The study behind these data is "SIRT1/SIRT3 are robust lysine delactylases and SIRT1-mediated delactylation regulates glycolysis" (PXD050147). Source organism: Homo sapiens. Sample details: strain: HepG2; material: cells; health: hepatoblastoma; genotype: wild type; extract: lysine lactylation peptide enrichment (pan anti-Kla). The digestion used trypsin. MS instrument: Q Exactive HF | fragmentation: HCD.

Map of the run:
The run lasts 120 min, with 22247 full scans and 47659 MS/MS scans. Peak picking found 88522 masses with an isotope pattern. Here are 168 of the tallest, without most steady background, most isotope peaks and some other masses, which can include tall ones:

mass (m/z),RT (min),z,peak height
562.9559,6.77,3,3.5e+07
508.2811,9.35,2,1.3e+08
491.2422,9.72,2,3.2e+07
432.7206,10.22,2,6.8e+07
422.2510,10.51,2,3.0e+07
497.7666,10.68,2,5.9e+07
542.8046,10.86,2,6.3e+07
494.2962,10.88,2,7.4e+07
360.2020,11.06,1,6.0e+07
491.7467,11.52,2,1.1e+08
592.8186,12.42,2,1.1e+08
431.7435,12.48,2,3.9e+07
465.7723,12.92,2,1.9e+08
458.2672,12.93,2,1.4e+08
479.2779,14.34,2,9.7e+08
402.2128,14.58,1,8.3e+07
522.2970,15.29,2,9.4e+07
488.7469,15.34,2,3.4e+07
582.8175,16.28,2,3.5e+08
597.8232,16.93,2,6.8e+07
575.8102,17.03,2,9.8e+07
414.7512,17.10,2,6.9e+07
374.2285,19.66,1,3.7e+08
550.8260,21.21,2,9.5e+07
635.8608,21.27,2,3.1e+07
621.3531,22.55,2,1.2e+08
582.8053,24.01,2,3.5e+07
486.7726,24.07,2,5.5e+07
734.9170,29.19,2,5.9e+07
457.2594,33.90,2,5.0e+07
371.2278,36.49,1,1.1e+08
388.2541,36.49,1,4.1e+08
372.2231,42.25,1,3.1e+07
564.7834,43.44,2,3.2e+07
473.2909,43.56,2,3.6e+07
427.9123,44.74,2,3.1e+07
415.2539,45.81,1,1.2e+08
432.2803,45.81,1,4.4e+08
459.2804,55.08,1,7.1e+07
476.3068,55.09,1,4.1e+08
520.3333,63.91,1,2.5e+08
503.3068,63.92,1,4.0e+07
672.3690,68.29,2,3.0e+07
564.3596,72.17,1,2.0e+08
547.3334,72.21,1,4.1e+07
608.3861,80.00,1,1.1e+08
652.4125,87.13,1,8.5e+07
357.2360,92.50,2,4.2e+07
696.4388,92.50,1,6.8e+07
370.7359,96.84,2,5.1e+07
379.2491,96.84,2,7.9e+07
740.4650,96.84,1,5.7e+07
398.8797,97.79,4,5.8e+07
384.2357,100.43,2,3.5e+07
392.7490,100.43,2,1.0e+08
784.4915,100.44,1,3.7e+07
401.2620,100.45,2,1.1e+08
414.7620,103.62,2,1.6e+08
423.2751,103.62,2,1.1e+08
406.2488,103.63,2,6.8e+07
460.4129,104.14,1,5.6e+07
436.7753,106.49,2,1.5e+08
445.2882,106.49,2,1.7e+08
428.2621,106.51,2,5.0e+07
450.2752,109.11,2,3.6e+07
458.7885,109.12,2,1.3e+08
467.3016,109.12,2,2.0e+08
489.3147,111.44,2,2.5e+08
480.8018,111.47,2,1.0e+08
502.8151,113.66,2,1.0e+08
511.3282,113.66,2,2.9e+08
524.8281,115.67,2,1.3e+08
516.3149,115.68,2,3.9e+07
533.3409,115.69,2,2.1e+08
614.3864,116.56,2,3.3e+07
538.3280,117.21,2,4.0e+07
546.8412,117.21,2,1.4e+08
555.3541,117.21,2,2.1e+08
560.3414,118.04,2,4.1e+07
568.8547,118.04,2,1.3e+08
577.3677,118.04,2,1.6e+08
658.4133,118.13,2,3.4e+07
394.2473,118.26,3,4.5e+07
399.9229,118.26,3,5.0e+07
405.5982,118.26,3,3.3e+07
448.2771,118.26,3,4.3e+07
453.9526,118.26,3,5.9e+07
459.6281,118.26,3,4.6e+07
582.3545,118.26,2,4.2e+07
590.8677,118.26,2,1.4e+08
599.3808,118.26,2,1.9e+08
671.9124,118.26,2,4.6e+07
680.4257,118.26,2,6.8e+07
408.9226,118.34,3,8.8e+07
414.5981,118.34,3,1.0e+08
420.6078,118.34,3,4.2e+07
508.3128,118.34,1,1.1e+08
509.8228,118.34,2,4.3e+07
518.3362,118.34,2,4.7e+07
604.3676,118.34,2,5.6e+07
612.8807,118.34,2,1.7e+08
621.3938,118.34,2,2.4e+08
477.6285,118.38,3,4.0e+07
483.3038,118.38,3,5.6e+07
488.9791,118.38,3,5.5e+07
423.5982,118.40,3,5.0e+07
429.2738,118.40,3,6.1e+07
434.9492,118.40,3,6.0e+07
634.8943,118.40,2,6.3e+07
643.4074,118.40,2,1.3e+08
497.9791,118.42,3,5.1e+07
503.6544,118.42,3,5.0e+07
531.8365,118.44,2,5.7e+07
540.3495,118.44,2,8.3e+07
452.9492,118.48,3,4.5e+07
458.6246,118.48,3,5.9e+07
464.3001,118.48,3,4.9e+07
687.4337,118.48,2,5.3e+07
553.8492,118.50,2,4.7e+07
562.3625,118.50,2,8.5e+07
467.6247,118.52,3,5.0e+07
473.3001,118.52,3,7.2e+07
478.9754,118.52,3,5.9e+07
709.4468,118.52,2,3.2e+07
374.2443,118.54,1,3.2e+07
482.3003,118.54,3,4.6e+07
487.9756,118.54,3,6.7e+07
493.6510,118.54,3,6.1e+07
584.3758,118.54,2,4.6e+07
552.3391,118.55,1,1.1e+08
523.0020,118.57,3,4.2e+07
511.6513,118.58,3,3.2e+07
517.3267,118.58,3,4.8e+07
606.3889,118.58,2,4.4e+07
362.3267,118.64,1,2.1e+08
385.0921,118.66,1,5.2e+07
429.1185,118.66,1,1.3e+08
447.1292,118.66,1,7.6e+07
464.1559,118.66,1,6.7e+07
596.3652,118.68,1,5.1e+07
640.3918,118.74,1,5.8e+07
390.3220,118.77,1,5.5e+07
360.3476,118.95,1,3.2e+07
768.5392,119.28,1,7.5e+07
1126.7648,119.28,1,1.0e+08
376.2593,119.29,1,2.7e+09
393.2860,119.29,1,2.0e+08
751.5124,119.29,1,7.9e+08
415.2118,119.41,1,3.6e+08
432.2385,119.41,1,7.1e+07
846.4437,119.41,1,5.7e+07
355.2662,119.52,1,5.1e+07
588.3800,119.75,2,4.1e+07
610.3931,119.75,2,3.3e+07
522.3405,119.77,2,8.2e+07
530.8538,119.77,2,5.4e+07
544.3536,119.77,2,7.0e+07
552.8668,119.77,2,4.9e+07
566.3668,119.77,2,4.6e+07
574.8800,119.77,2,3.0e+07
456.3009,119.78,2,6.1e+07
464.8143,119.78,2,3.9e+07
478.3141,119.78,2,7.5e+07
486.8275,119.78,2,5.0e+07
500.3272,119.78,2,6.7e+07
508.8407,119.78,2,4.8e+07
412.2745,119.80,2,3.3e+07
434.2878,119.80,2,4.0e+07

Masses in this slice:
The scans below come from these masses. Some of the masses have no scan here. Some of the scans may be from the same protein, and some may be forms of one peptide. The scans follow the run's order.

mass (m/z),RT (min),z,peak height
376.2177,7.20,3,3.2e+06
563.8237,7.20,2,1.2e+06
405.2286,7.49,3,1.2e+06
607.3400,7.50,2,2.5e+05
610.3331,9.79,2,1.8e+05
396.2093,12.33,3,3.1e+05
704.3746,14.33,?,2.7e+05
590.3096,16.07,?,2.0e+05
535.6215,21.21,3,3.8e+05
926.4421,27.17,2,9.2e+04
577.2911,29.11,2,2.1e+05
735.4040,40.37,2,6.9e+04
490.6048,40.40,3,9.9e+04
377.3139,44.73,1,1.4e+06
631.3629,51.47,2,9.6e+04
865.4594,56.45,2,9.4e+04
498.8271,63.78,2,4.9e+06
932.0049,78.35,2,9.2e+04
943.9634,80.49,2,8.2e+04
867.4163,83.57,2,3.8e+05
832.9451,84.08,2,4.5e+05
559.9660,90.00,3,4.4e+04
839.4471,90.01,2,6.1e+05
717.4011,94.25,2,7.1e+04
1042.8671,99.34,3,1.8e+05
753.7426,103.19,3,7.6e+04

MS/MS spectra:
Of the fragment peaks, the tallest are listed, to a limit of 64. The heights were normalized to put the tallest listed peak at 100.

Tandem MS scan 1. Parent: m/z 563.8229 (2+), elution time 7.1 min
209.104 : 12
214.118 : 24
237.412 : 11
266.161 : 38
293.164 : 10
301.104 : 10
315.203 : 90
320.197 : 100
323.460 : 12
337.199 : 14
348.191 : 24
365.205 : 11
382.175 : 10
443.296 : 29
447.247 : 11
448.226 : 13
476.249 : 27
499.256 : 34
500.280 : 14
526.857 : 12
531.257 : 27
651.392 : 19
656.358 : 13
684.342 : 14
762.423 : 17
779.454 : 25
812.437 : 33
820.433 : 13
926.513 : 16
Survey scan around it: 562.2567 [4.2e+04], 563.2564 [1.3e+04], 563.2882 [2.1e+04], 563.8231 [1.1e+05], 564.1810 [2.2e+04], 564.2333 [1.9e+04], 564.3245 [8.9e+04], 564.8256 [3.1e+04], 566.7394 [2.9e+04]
Fragment annotation:
315.20 → y3+
443.30 → y4+
651.39 → y6+
779.45 → y7+
926.51 → y8+
348.19 → b2+
476.25 → b3+
684.34 → b5+
812.44 → b6+
762.42 → y7-NH3+
320.20 → a2+
209.10 → int. AH
266.16 → int. HK
337.20 → int. AHK
Candidates:
- K(lac)FQAHKPAK (0.90)
From: Leydig cell tumor 10 kDa protein homolog (C19orf53, Q9UNZ5)

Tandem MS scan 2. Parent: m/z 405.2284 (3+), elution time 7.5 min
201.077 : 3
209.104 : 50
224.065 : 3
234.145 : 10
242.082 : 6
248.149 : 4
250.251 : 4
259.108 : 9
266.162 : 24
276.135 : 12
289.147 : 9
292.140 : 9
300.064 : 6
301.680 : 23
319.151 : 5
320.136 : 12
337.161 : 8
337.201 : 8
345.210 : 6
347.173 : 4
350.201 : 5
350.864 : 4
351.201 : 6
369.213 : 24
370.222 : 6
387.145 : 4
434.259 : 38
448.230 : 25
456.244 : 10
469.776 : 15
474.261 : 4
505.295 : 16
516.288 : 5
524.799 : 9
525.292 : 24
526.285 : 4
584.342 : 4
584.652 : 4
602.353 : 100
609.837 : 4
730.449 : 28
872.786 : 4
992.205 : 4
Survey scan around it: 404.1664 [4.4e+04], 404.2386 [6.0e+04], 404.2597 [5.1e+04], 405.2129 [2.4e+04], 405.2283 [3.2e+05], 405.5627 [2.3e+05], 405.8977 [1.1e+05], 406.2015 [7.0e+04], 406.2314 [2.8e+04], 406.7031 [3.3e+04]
Fragment annotation:
234.15 → y2+
434.26 → y3+
505.30 → y4+
602.35 → y5+
301.68 → y5++
730.45 → y6+
469.78 → y8++
276.14 → b2+
347.17 → b3+
584.34 → y5-H2O+
524.80 → y9-H2O++
525.29 → y9-NH3++
259.11 → b2-NH3+
209.10 → int. AH
266.16 → int. HK
337.16 → int. QAH
337.20 → int. AHK
369.21 → int. PAK(lac)
456.24 → int. PAK(lac)S
Candidates:
- FQAHKPAK(lac)SK (0.80)
From: Leydig cell tumor 10 kDa protein homolog (C19orf53, Q9UNZ5), if the peptide is right

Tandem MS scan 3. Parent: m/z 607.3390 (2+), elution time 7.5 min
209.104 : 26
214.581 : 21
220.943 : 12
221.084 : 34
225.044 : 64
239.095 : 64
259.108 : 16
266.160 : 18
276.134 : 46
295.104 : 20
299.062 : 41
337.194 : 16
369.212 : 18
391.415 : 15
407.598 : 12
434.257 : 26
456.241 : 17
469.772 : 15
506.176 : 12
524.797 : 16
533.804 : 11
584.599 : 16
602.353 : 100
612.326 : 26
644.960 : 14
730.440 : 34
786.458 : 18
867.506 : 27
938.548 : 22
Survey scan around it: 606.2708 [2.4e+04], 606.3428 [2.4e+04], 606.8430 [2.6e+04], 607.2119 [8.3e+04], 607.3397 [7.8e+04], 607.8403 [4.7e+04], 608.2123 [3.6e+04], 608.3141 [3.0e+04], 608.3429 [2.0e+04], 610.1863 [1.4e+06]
Fragment annotation:
434.26 → y3+
602.35 → y5+
730.44 → y6+
867.51 → y7+
938.55 → y8+
469.77 → y8++
533.80 → y9++
276.13 → b2+
612.33 → b5+
524.80 → y9-H2O++
259.11 → b2-NH3+
209.10 → int. AH
266.16 → int. HK
369.21 → int. PAK(lac)
Candidates:
- FQAHKPAK(lac)SK (0.75)
- FQAHKPAKSK(lac) (0.05)
The site of the modification is ambiguous.
From: Leydig cell tumor 10 kDa protein homolog (C19orf53, Q9UNZ5), if the peptide is right

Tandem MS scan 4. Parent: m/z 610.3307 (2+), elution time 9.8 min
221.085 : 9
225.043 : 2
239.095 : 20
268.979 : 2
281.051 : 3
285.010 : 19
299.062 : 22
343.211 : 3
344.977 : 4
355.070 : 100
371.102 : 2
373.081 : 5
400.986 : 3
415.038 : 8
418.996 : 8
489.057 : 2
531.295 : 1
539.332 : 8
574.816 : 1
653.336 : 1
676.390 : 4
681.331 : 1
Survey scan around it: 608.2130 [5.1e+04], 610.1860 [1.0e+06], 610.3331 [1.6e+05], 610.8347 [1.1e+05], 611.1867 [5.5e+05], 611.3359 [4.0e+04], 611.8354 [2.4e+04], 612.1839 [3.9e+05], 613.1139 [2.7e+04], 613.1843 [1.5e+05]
Fragment annotation:
343.21 → y3+
539.33 → y5+
676.39 → y6+
531.30 → y10++
574.82 → y11++
681.33 → b7+
653.34 → a7+
Candidates:
- ASGGAK(lac)HPVPAR (0.30)
From: Putative RNA-binding protein 15B (RBM15B, Q8NDT2), if the peptide is right

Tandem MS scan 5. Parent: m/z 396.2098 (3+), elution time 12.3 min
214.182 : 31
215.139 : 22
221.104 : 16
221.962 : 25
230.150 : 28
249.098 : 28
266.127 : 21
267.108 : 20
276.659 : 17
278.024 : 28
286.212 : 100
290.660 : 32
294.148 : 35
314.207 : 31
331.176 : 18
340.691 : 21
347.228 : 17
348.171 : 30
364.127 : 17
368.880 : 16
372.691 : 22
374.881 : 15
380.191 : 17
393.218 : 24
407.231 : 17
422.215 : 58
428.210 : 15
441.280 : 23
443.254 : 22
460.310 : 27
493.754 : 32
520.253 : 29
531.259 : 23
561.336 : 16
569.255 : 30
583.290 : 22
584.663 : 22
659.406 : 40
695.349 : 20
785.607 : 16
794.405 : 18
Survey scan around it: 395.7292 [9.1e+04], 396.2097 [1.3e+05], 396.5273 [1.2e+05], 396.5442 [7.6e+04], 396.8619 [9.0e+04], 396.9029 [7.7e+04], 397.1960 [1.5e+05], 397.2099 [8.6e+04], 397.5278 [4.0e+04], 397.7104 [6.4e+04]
Fragment annotation:
294.15 → y2+
393.22 → y3+
372.69 → y6++
493.75 → y8++
314.21 → b2+
443.25 → b3+
290.66 → b4++
695.35 → b5+
348.17 → b5++
794.41 → b6+
230.15 → y2-CH4SO+
340.69 → y6-CH4SO++
428.21 → y7-H2O++
286.21 → a2+
380.19 → int. IEH
Candidates:
- K(lac)IEHDVVM(ox)K (0.90)
From: Leydig cell tumor 10 kDa protein homolog (C19orf53, Q9UNZ5)

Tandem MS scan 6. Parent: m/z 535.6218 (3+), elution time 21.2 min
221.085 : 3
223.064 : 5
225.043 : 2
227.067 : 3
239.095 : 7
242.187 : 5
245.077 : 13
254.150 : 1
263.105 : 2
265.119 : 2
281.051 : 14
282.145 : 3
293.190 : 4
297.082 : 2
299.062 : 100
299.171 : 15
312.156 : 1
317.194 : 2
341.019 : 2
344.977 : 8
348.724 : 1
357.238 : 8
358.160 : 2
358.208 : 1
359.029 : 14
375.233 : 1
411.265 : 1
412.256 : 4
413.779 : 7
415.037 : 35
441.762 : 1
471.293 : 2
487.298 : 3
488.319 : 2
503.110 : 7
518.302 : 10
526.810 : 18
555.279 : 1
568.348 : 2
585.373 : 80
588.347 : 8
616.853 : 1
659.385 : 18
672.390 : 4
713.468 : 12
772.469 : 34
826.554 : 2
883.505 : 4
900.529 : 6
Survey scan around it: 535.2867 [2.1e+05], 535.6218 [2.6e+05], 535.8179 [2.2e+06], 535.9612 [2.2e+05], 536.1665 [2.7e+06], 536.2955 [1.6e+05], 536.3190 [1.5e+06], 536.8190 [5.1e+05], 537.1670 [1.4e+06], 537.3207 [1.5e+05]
Fragment annotation:
471.29 → b4+
Candidates:
- KVDKLNAAHYSTGK(lac) at M+1 (0.35)
From: RING-type E3 ubiquitin-protein ligase PPIL2 (PPIL2, Q13356), if the peptide is right

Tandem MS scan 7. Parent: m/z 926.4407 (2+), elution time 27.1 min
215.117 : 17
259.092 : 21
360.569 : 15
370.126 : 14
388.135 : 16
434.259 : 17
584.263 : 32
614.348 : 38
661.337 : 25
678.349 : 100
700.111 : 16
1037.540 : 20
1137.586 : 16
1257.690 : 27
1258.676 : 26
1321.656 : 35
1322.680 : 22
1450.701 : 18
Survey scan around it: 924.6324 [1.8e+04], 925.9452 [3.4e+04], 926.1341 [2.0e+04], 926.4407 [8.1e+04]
Fragment annotation:
434.26 → y3+
678.35 → y5+
1137.59 → y10+
1321.66 → y12+
661.34 → y12++
1450.70 → y13+
614.35 → y5-CH4SO+
259.09 → int. EE
370.13 → int. EEE-H2O
388.14 → int. EEE
Candidates:
- AAEEEPSTSATVPM(ox)SK(lac)K at M+1 (0.35)
From: RING-type E3 ubiquitin-protein ligase PPIL2 (PPIL2, Q13356), if the peptide is right

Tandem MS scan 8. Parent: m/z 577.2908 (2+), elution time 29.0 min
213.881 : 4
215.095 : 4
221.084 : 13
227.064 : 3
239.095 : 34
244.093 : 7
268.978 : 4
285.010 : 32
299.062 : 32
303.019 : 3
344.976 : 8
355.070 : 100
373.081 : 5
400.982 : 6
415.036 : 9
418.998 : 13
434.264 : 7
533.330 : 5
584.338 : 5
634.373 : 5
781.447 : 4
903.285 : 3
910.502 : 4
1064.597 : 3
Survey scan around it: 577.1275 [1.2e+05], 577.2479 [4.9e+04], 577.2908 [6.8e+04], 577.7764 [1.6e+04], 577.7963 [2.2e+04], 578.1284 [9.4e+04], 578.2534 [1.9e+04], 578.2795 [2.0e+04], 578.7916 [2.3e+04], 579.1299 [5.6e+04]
Fragment annotation:
434.26 → y3+
533.33 → y4+
634.37 → y5+
781.45 → y6+
910.50 → y7+
244.09 → b2+
227.06 → b2-NH3+
Candidates:
- DQEFTVK(lac)SK (0.35)
From: Filamin-A (FLNA, P21333), if the peptide is right

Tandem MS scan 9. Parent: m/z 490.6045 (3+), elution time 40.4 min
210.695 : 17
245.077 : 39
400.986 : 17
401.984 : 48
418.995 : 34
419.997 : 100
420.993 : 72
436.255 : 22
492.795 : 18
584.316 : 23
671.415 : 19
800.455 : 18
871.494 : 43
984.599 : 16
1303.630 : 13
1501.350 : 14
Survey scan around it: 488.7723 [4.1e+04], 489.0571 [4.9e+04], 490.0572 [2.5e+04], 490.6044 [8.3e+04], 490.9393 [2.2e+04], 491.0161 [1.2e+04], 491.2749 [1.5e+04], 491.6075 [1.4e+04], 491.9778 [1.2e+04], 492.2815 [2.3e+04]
Fragment annotation:
671.42 → y5+
800.46 → y6+
871.49 → y7+
436.26 → y7++
984.60 → y8+
492.80 → y8++
Candidates:
- AADEVLAEAK(lac)KPR (0.20)
- AADEVLAEAKK(lac)PR (0.15)
The site of the modification is ambiguous.
From: Parafibromin (CDC73, Q6P1J9), if the peptide is right

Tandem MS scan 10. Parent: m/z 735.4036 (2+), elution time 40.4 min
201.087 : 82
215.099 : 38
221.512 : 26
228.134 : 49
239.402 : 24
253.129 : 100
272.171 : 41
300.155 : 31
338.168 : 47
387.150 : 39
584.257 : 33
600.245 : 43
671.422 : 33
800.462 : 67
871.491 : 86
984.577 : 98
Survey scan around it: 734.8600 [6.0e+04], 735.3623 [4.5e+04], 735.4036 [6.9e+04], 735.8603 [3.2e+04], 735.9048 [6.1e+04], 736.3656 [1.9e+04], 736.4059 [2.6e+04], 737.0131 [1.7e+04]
Fragment annotation:
272.17 → y2+
671.42 → y5+
800.46 → y6+
871.49 → y7+
984.58 → y8+
387.15 → b4+
201.09 → int. AE
Candidates:
- AADEVLAEAKK(lac)PR (0.50)
- AADEVLAEAK(lac)KPR (0.35)
The site of the modification is ambiguous.
From: Parafibromin (CDC73, Q6P1J9)

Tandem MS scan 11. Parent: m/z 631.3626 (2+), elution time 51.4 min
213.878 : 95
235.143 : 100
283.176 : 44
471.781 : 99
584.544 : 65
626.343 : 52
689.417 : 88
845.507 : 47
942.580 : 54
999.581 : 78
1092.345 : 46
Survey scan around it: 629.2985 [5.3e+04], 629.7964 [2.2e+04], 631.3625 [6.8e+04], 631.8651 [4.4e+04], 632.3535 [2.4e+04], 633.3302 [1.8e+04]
Fragment annotation:
689.42 → y6+
845.51 → y8+
471.78 → y9++
999.58 → y10+
235.14 → a2+
Candidates:
- VYGPGVAK(lac)TGLK (0.35)
- VYGPGVAKTGLK(lac) (0.05)
The site of the modification is ambiguous.
From: Filamin-A (FLNA, P21333), if the peptide is right

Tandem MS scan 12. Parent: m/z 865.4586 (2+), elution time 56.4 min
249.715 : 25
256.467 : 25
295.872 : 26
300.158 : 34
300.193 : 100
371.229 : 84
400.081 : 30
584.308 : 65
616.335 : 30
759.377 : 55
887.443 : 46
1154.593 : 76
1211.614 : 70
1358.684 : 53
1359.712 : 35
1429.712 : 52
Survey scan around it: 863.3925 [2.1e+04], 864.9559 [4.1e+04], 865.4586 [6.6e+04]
Fragment annotation:
759.38 → y9+
887.44 → y10+
1154.59 → y13+
1211.61 → y14+
1358.68 → y15+
1429.71 → y16+
300.19 → b2+
371.23 → b3+
Candidates:
- VK(lac)AFGPGLQGGSAGSPAR at M+1 (0.40)
From: Filamin-A (FLNA, P21333), if the peptide is right

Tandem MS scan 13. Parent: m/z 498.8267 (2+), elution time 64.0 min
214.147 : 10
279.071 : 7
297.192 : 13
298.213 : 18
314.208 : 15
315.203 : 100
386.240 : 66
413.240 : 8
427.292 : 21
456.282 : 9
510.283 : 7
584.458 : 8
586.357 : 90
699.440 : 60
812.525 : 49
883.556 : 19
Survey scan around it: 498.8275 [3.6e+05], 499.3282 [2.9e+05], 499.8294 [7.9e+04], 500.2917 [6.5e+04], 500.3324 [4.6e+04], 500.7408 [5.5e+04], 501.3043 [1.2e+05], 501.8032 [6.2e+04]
Fragment annotation:
315.20 → y3+
386.24 → y4+
586.36 → y5+
699.44 → y6+
812.53 → y7+
883.56 → y8+
298.21 → b3+
297.19 → y3-H2O+
314.21 → int. LK(lac)
427.29 → int. LLK(lac)
Candidates:
- LALLK(lac)APAK (0.90)
From: Leydig cell tumor 10 kDa protein homolog (C19orf53, Q9UNZ5)

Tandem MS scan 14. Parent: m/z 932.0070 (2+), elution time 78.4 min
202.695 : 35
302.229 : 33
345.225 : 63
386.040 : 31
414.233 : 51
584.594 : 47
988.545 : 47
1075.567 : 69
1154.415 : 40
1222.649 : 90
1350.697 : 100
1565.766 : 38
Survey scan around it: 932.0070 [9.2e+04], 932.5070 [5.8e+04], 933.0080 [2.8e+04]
Fragment annotation:
345.23 → y3+
988.55 → y9+
1075.57 → y10+
1222.65 → y11+
1350.70 → y12+
414.23 → b4+
Candidates:
- GKLDVQFSGLTK(lac)GDAVR (0.35)
From: Filamin-A (FLNA, P21333), if the peptide is right

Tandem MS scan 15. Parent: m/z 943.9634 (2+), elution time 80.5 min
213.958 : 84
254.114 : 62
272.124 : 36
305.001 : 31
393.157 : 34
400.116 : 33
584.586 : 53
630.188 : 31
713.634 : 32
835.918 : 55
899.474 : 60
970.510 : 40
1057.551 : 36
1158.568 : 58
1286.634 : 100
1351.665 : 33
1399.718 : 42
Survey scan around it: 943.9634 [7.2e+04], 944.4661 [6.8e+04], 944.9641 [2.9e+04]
Fragment annotation:
899.47 → y7+
970.51 → y8+
1057.55 → y9+
1158.57 → y10+
1286.63 → y12+
1399.72 → y13+
835.92 → y16++
254.11 → int. PSS-H2O
272.12 → int. PSS
Candidates:
- TDPSSLGATSASFNFGKK(lac) (0.20)
- TDPSSLGATSASFNFGK(lac)K (0.20)
The site of the modification is ambiguous.
From: Nuclear pore complex protein Nup50 (NUP50, Q9UKX7), if the peptide is right

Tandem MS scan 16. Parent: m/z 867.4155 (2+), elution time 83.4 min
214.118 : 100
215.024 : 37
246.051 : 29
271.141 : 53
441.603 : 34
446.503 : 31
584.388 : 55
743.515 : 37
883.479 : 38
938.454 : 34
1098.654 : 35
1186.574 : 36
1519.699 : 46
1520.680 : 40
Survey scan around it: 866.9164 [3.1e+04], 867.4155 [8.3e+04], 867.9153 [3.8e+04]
Fragment annotation:
883.48 → y8+
1186.57 → y11+
1519.70 → y14+
214.12 → b2+
271.14 → b3+
Candidates:
- NVGFESDTGGAFK(lac)GFK at M+1 (0.30)
- NVGFESDTGGAFKGFK(lac) at M+1 (0.05)
The site of the modification is ambiguous.
From: Nuclear pore complex protein Nup50 (NUP50, Q9UKX7), if the peptide is right

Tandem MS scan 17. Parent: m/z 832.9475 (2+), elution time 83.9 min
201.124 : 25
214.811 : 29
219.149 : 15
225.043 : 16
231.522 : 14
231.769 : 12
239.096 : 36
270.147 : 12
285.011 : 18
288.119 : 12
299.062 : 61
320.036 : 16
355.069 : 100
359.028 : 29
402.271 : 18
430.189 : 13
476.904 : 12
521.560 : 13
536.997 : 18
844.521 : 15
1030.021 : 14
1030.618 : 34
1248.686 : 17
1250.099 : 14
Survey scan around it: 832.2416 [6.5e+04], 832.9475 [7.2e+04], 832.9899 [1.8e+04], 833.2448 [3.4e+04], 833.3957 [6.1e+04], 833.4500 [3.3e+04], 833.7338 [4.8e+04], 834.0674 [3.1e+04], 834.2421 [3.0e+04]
Fragment annotation:
402.27 → y4+
844.52 → y7+
1030.62 → y9+
1248.69 → y11+
201.12 → b2+
270.15 → b3-H2O+
288.12 → int. SEA
Candidates:
- SLSEAM(ox)SVEK(lac)IAAIK (0.40)
From: Parafibromin (CDC73, Q6P1J9), if the peptide is right

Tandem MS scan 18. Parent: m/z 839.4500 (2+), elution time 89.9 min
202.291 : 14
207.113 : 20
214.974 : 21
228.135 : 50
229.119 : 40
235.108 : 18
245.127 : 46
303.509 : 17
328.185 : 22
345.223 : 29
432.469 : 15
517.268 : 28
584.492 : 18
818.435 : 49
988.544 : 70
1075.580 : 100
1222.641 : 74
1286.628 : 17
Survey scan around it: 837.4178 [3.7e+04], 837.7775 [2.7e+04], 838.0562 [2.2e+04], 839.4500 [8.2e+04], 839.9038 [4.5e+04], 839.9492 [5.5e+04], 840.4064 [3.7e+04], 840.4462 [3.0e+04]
Fragment annotation:
345.22 → y3+
517.27 → y5+
818.44 → y7+
988.54 → y9+
1075.58 → y10+
1222.64 → y11+
229.12 → b2+
328.19 → b3+
207.11 → int. FS-CO
228.14 → int. VQ
235.11 → int. FS
Candidates:
- LDVQFSGLTK(lac)GDAVR (0.90)
From: Filamin-A (FLNA, P21333)

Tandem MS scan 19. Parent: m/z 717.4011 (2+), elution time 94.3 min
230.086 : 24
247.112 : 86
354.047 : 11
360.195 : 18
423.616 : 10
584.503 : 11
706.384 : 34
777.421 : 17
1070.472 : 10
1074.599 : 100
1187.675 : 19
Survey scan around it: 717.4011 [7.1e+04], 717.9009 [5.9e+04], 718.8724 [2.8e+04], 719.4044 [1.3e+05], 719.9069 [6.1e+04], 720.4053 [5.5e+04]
Fragment annotation:
706.38 → y5+
777.42 → y6+
1074.60 → y9+
1187.68 → y10+
247.11 → b2+
360.20 → b3+
Candidates:
- VM(ox)LPSLAPSK(lac)FR (0.35)
From: GON-4-like protein (GON4L, Q3T8J9), if the peptide is right

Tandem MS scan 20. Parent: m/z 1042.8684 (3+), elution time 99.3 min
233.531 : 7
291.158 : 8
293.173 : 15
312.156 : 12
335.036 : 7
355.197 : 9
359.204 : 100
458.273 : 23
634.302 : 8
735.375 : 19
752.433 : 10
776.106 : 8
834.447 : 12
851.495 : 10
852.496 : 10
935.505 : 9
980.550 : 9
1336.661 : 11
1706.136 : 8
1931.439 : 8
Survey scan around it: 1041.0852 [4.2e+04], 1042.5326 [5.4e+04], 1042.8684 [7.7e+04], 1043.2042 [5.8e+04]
Fragment annotation:
359.20 → y3+
458.27 → y4+
735.38 → y6+
834.45 → y7+
935.51 → y8+
1336.66 → y12+
752.43 → b7+
851.50 → b8+
980.55 → b9+
312.16 → int. PVD
355.20 → int. GPK(lac)
852.50 → b8+ 13C
Candidates:
- VQGPK(lac)GLVEPVDVVDNADGTQTVNYVPSR at M+1 (0.40)
From: Filamin-A (FLNA, P21333), if the peptide is right

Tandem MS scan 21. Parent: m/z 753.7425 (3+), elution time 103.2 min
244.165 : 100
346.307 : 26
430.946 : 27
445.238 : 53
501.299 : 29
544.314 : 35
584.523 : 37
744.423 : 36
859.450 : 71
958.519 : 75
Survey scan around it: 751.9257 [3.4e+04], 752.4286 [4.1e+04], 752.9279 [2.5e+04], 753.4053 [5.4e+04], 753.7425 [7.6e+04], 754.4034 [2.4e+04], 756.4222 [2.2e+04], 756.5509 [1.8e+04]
Fragment annotation:
244.17 → y2+
445.24 → y4+
744.42 → y6+
859.45 → y7+
958.52 → y8+
Candidates:
- VAFGSLAANGPTTLVDK(lac)VSNPK at M+1 (0.40)
From: Nuclear pore complex protein Nup50 (NUP50, Q9UKX7), if the peptide is right

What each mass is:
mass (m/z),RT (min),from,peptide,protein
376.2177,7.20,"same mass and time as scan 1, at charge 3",K(lac)FQAHKPAK,C19orf53
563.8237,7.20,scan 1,K(lac)FQAHKPAK,C19orf53
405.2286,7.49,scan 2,FQAHKPAK(lac)SK (uncertain),"C19orf53, if the peptide is right"
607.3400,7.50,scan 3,FQAHKPAK(lac)SK (uncertain),"C19orf53, if the peptide is right"
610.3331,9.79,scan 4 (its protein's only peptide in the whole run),ASGGAK(lac)HPVPAR (only a guess),"RBM15B, if the peptide is right (rests on one peptide)"
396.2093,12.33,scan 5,K(lac)IEHDVVM(ox)K,C19orf53
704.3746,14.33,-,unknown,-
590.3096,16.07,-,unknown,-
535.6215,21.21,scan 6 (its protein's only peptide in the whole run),KVDKLNAAHYSTGK(lac) at M+1 (only a guess),"PPIL2, if the peptide is right (rests on one peptide)"
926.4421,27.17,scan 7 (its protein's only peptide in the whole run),AAEEEPSTSATVPM(ox)SK(lac)K at M+1 (only a guess),"PPIL2, if the peptide is right (rests on one peptide)"
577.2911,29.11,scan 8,DQEFTVK(lac)SK (only a guess),"FLNA, if the peptide is right"
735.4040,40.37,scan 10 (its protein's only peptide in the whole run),AADEVLAEAKK(lac)PR (site uncertain),CDC73 (rests on one peptide)
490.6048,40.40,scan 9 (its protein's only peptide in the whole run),AADEVLAEAK(lac)KPR (only a guess),"CDC73, if the peptide is right (rests on one peptide)"
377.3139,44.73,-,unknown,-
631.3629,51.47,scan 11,VYGPGVAK(lac)TGLK (only a guess),"FLNA, if the peptide is right"
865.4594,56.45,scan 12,VK(lac)AFGPGLQGGSAGSPAR at M+1 (only a guess),"FLNA, if the peptide is right"
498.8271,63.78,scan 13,LALLK(lac)APAK,C19orf53
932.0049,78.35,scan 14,GKLDVQFSGLTK(lac)GDAVR (only a guess),"FLNA, if the peptide is right"
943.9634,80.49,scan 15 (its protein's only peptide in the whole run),TDPSSLGATSASFNFGKK(lac) (only a guess),"NUP50, if the peptide is right (rests on one peptide)"
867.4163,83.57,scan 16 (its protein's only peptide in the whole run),NVGFESDTGGAFK(lac)GFK at M+1 (only a guess),"NUP50, if the peptide is right (rests on one peptide)"
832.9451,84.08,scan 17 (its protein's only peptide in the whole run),SLSEAM(ox)SVEK(lac)IAAIK (only a guess),"CDC73, if the peptide is right (rests on one peptide)"
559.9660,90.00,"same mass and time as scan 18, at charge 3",LDVQFSGLTK(lac)GDAVR,FLNA
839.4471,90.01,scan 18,LDVQFSGLTK(lac)GDAVR,FLNA
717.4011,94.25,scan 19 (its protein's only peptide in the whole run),VM(ox)LPSLAPSK(lac)FR (only a guess),"GON4L, if the peptide is right (rests on one peptide)"
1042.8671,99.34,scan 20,VQGPK(lac)GLVEPVDVVDNADGTQTVNYVPSR at M+1 (only a guess),"FLNA, if the peptide is right"
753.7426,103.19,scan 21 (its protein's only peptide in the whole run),VAFGSLAANGPTTLVDK(lac)VSNPK at M+1 (only a guess),"NUP50, if the peptide is right (rests on one peptide)"

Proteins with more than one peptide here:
- Scans 1, 5 and 13: 3 peptides of Leydig cell tumor 10 kDa protein homolog (C19orf53, Q9UNZ5). These scans cover residues 7-15, 60-68 and 77-85 of its 99 residues. Scans 2 and 3 may belong here too.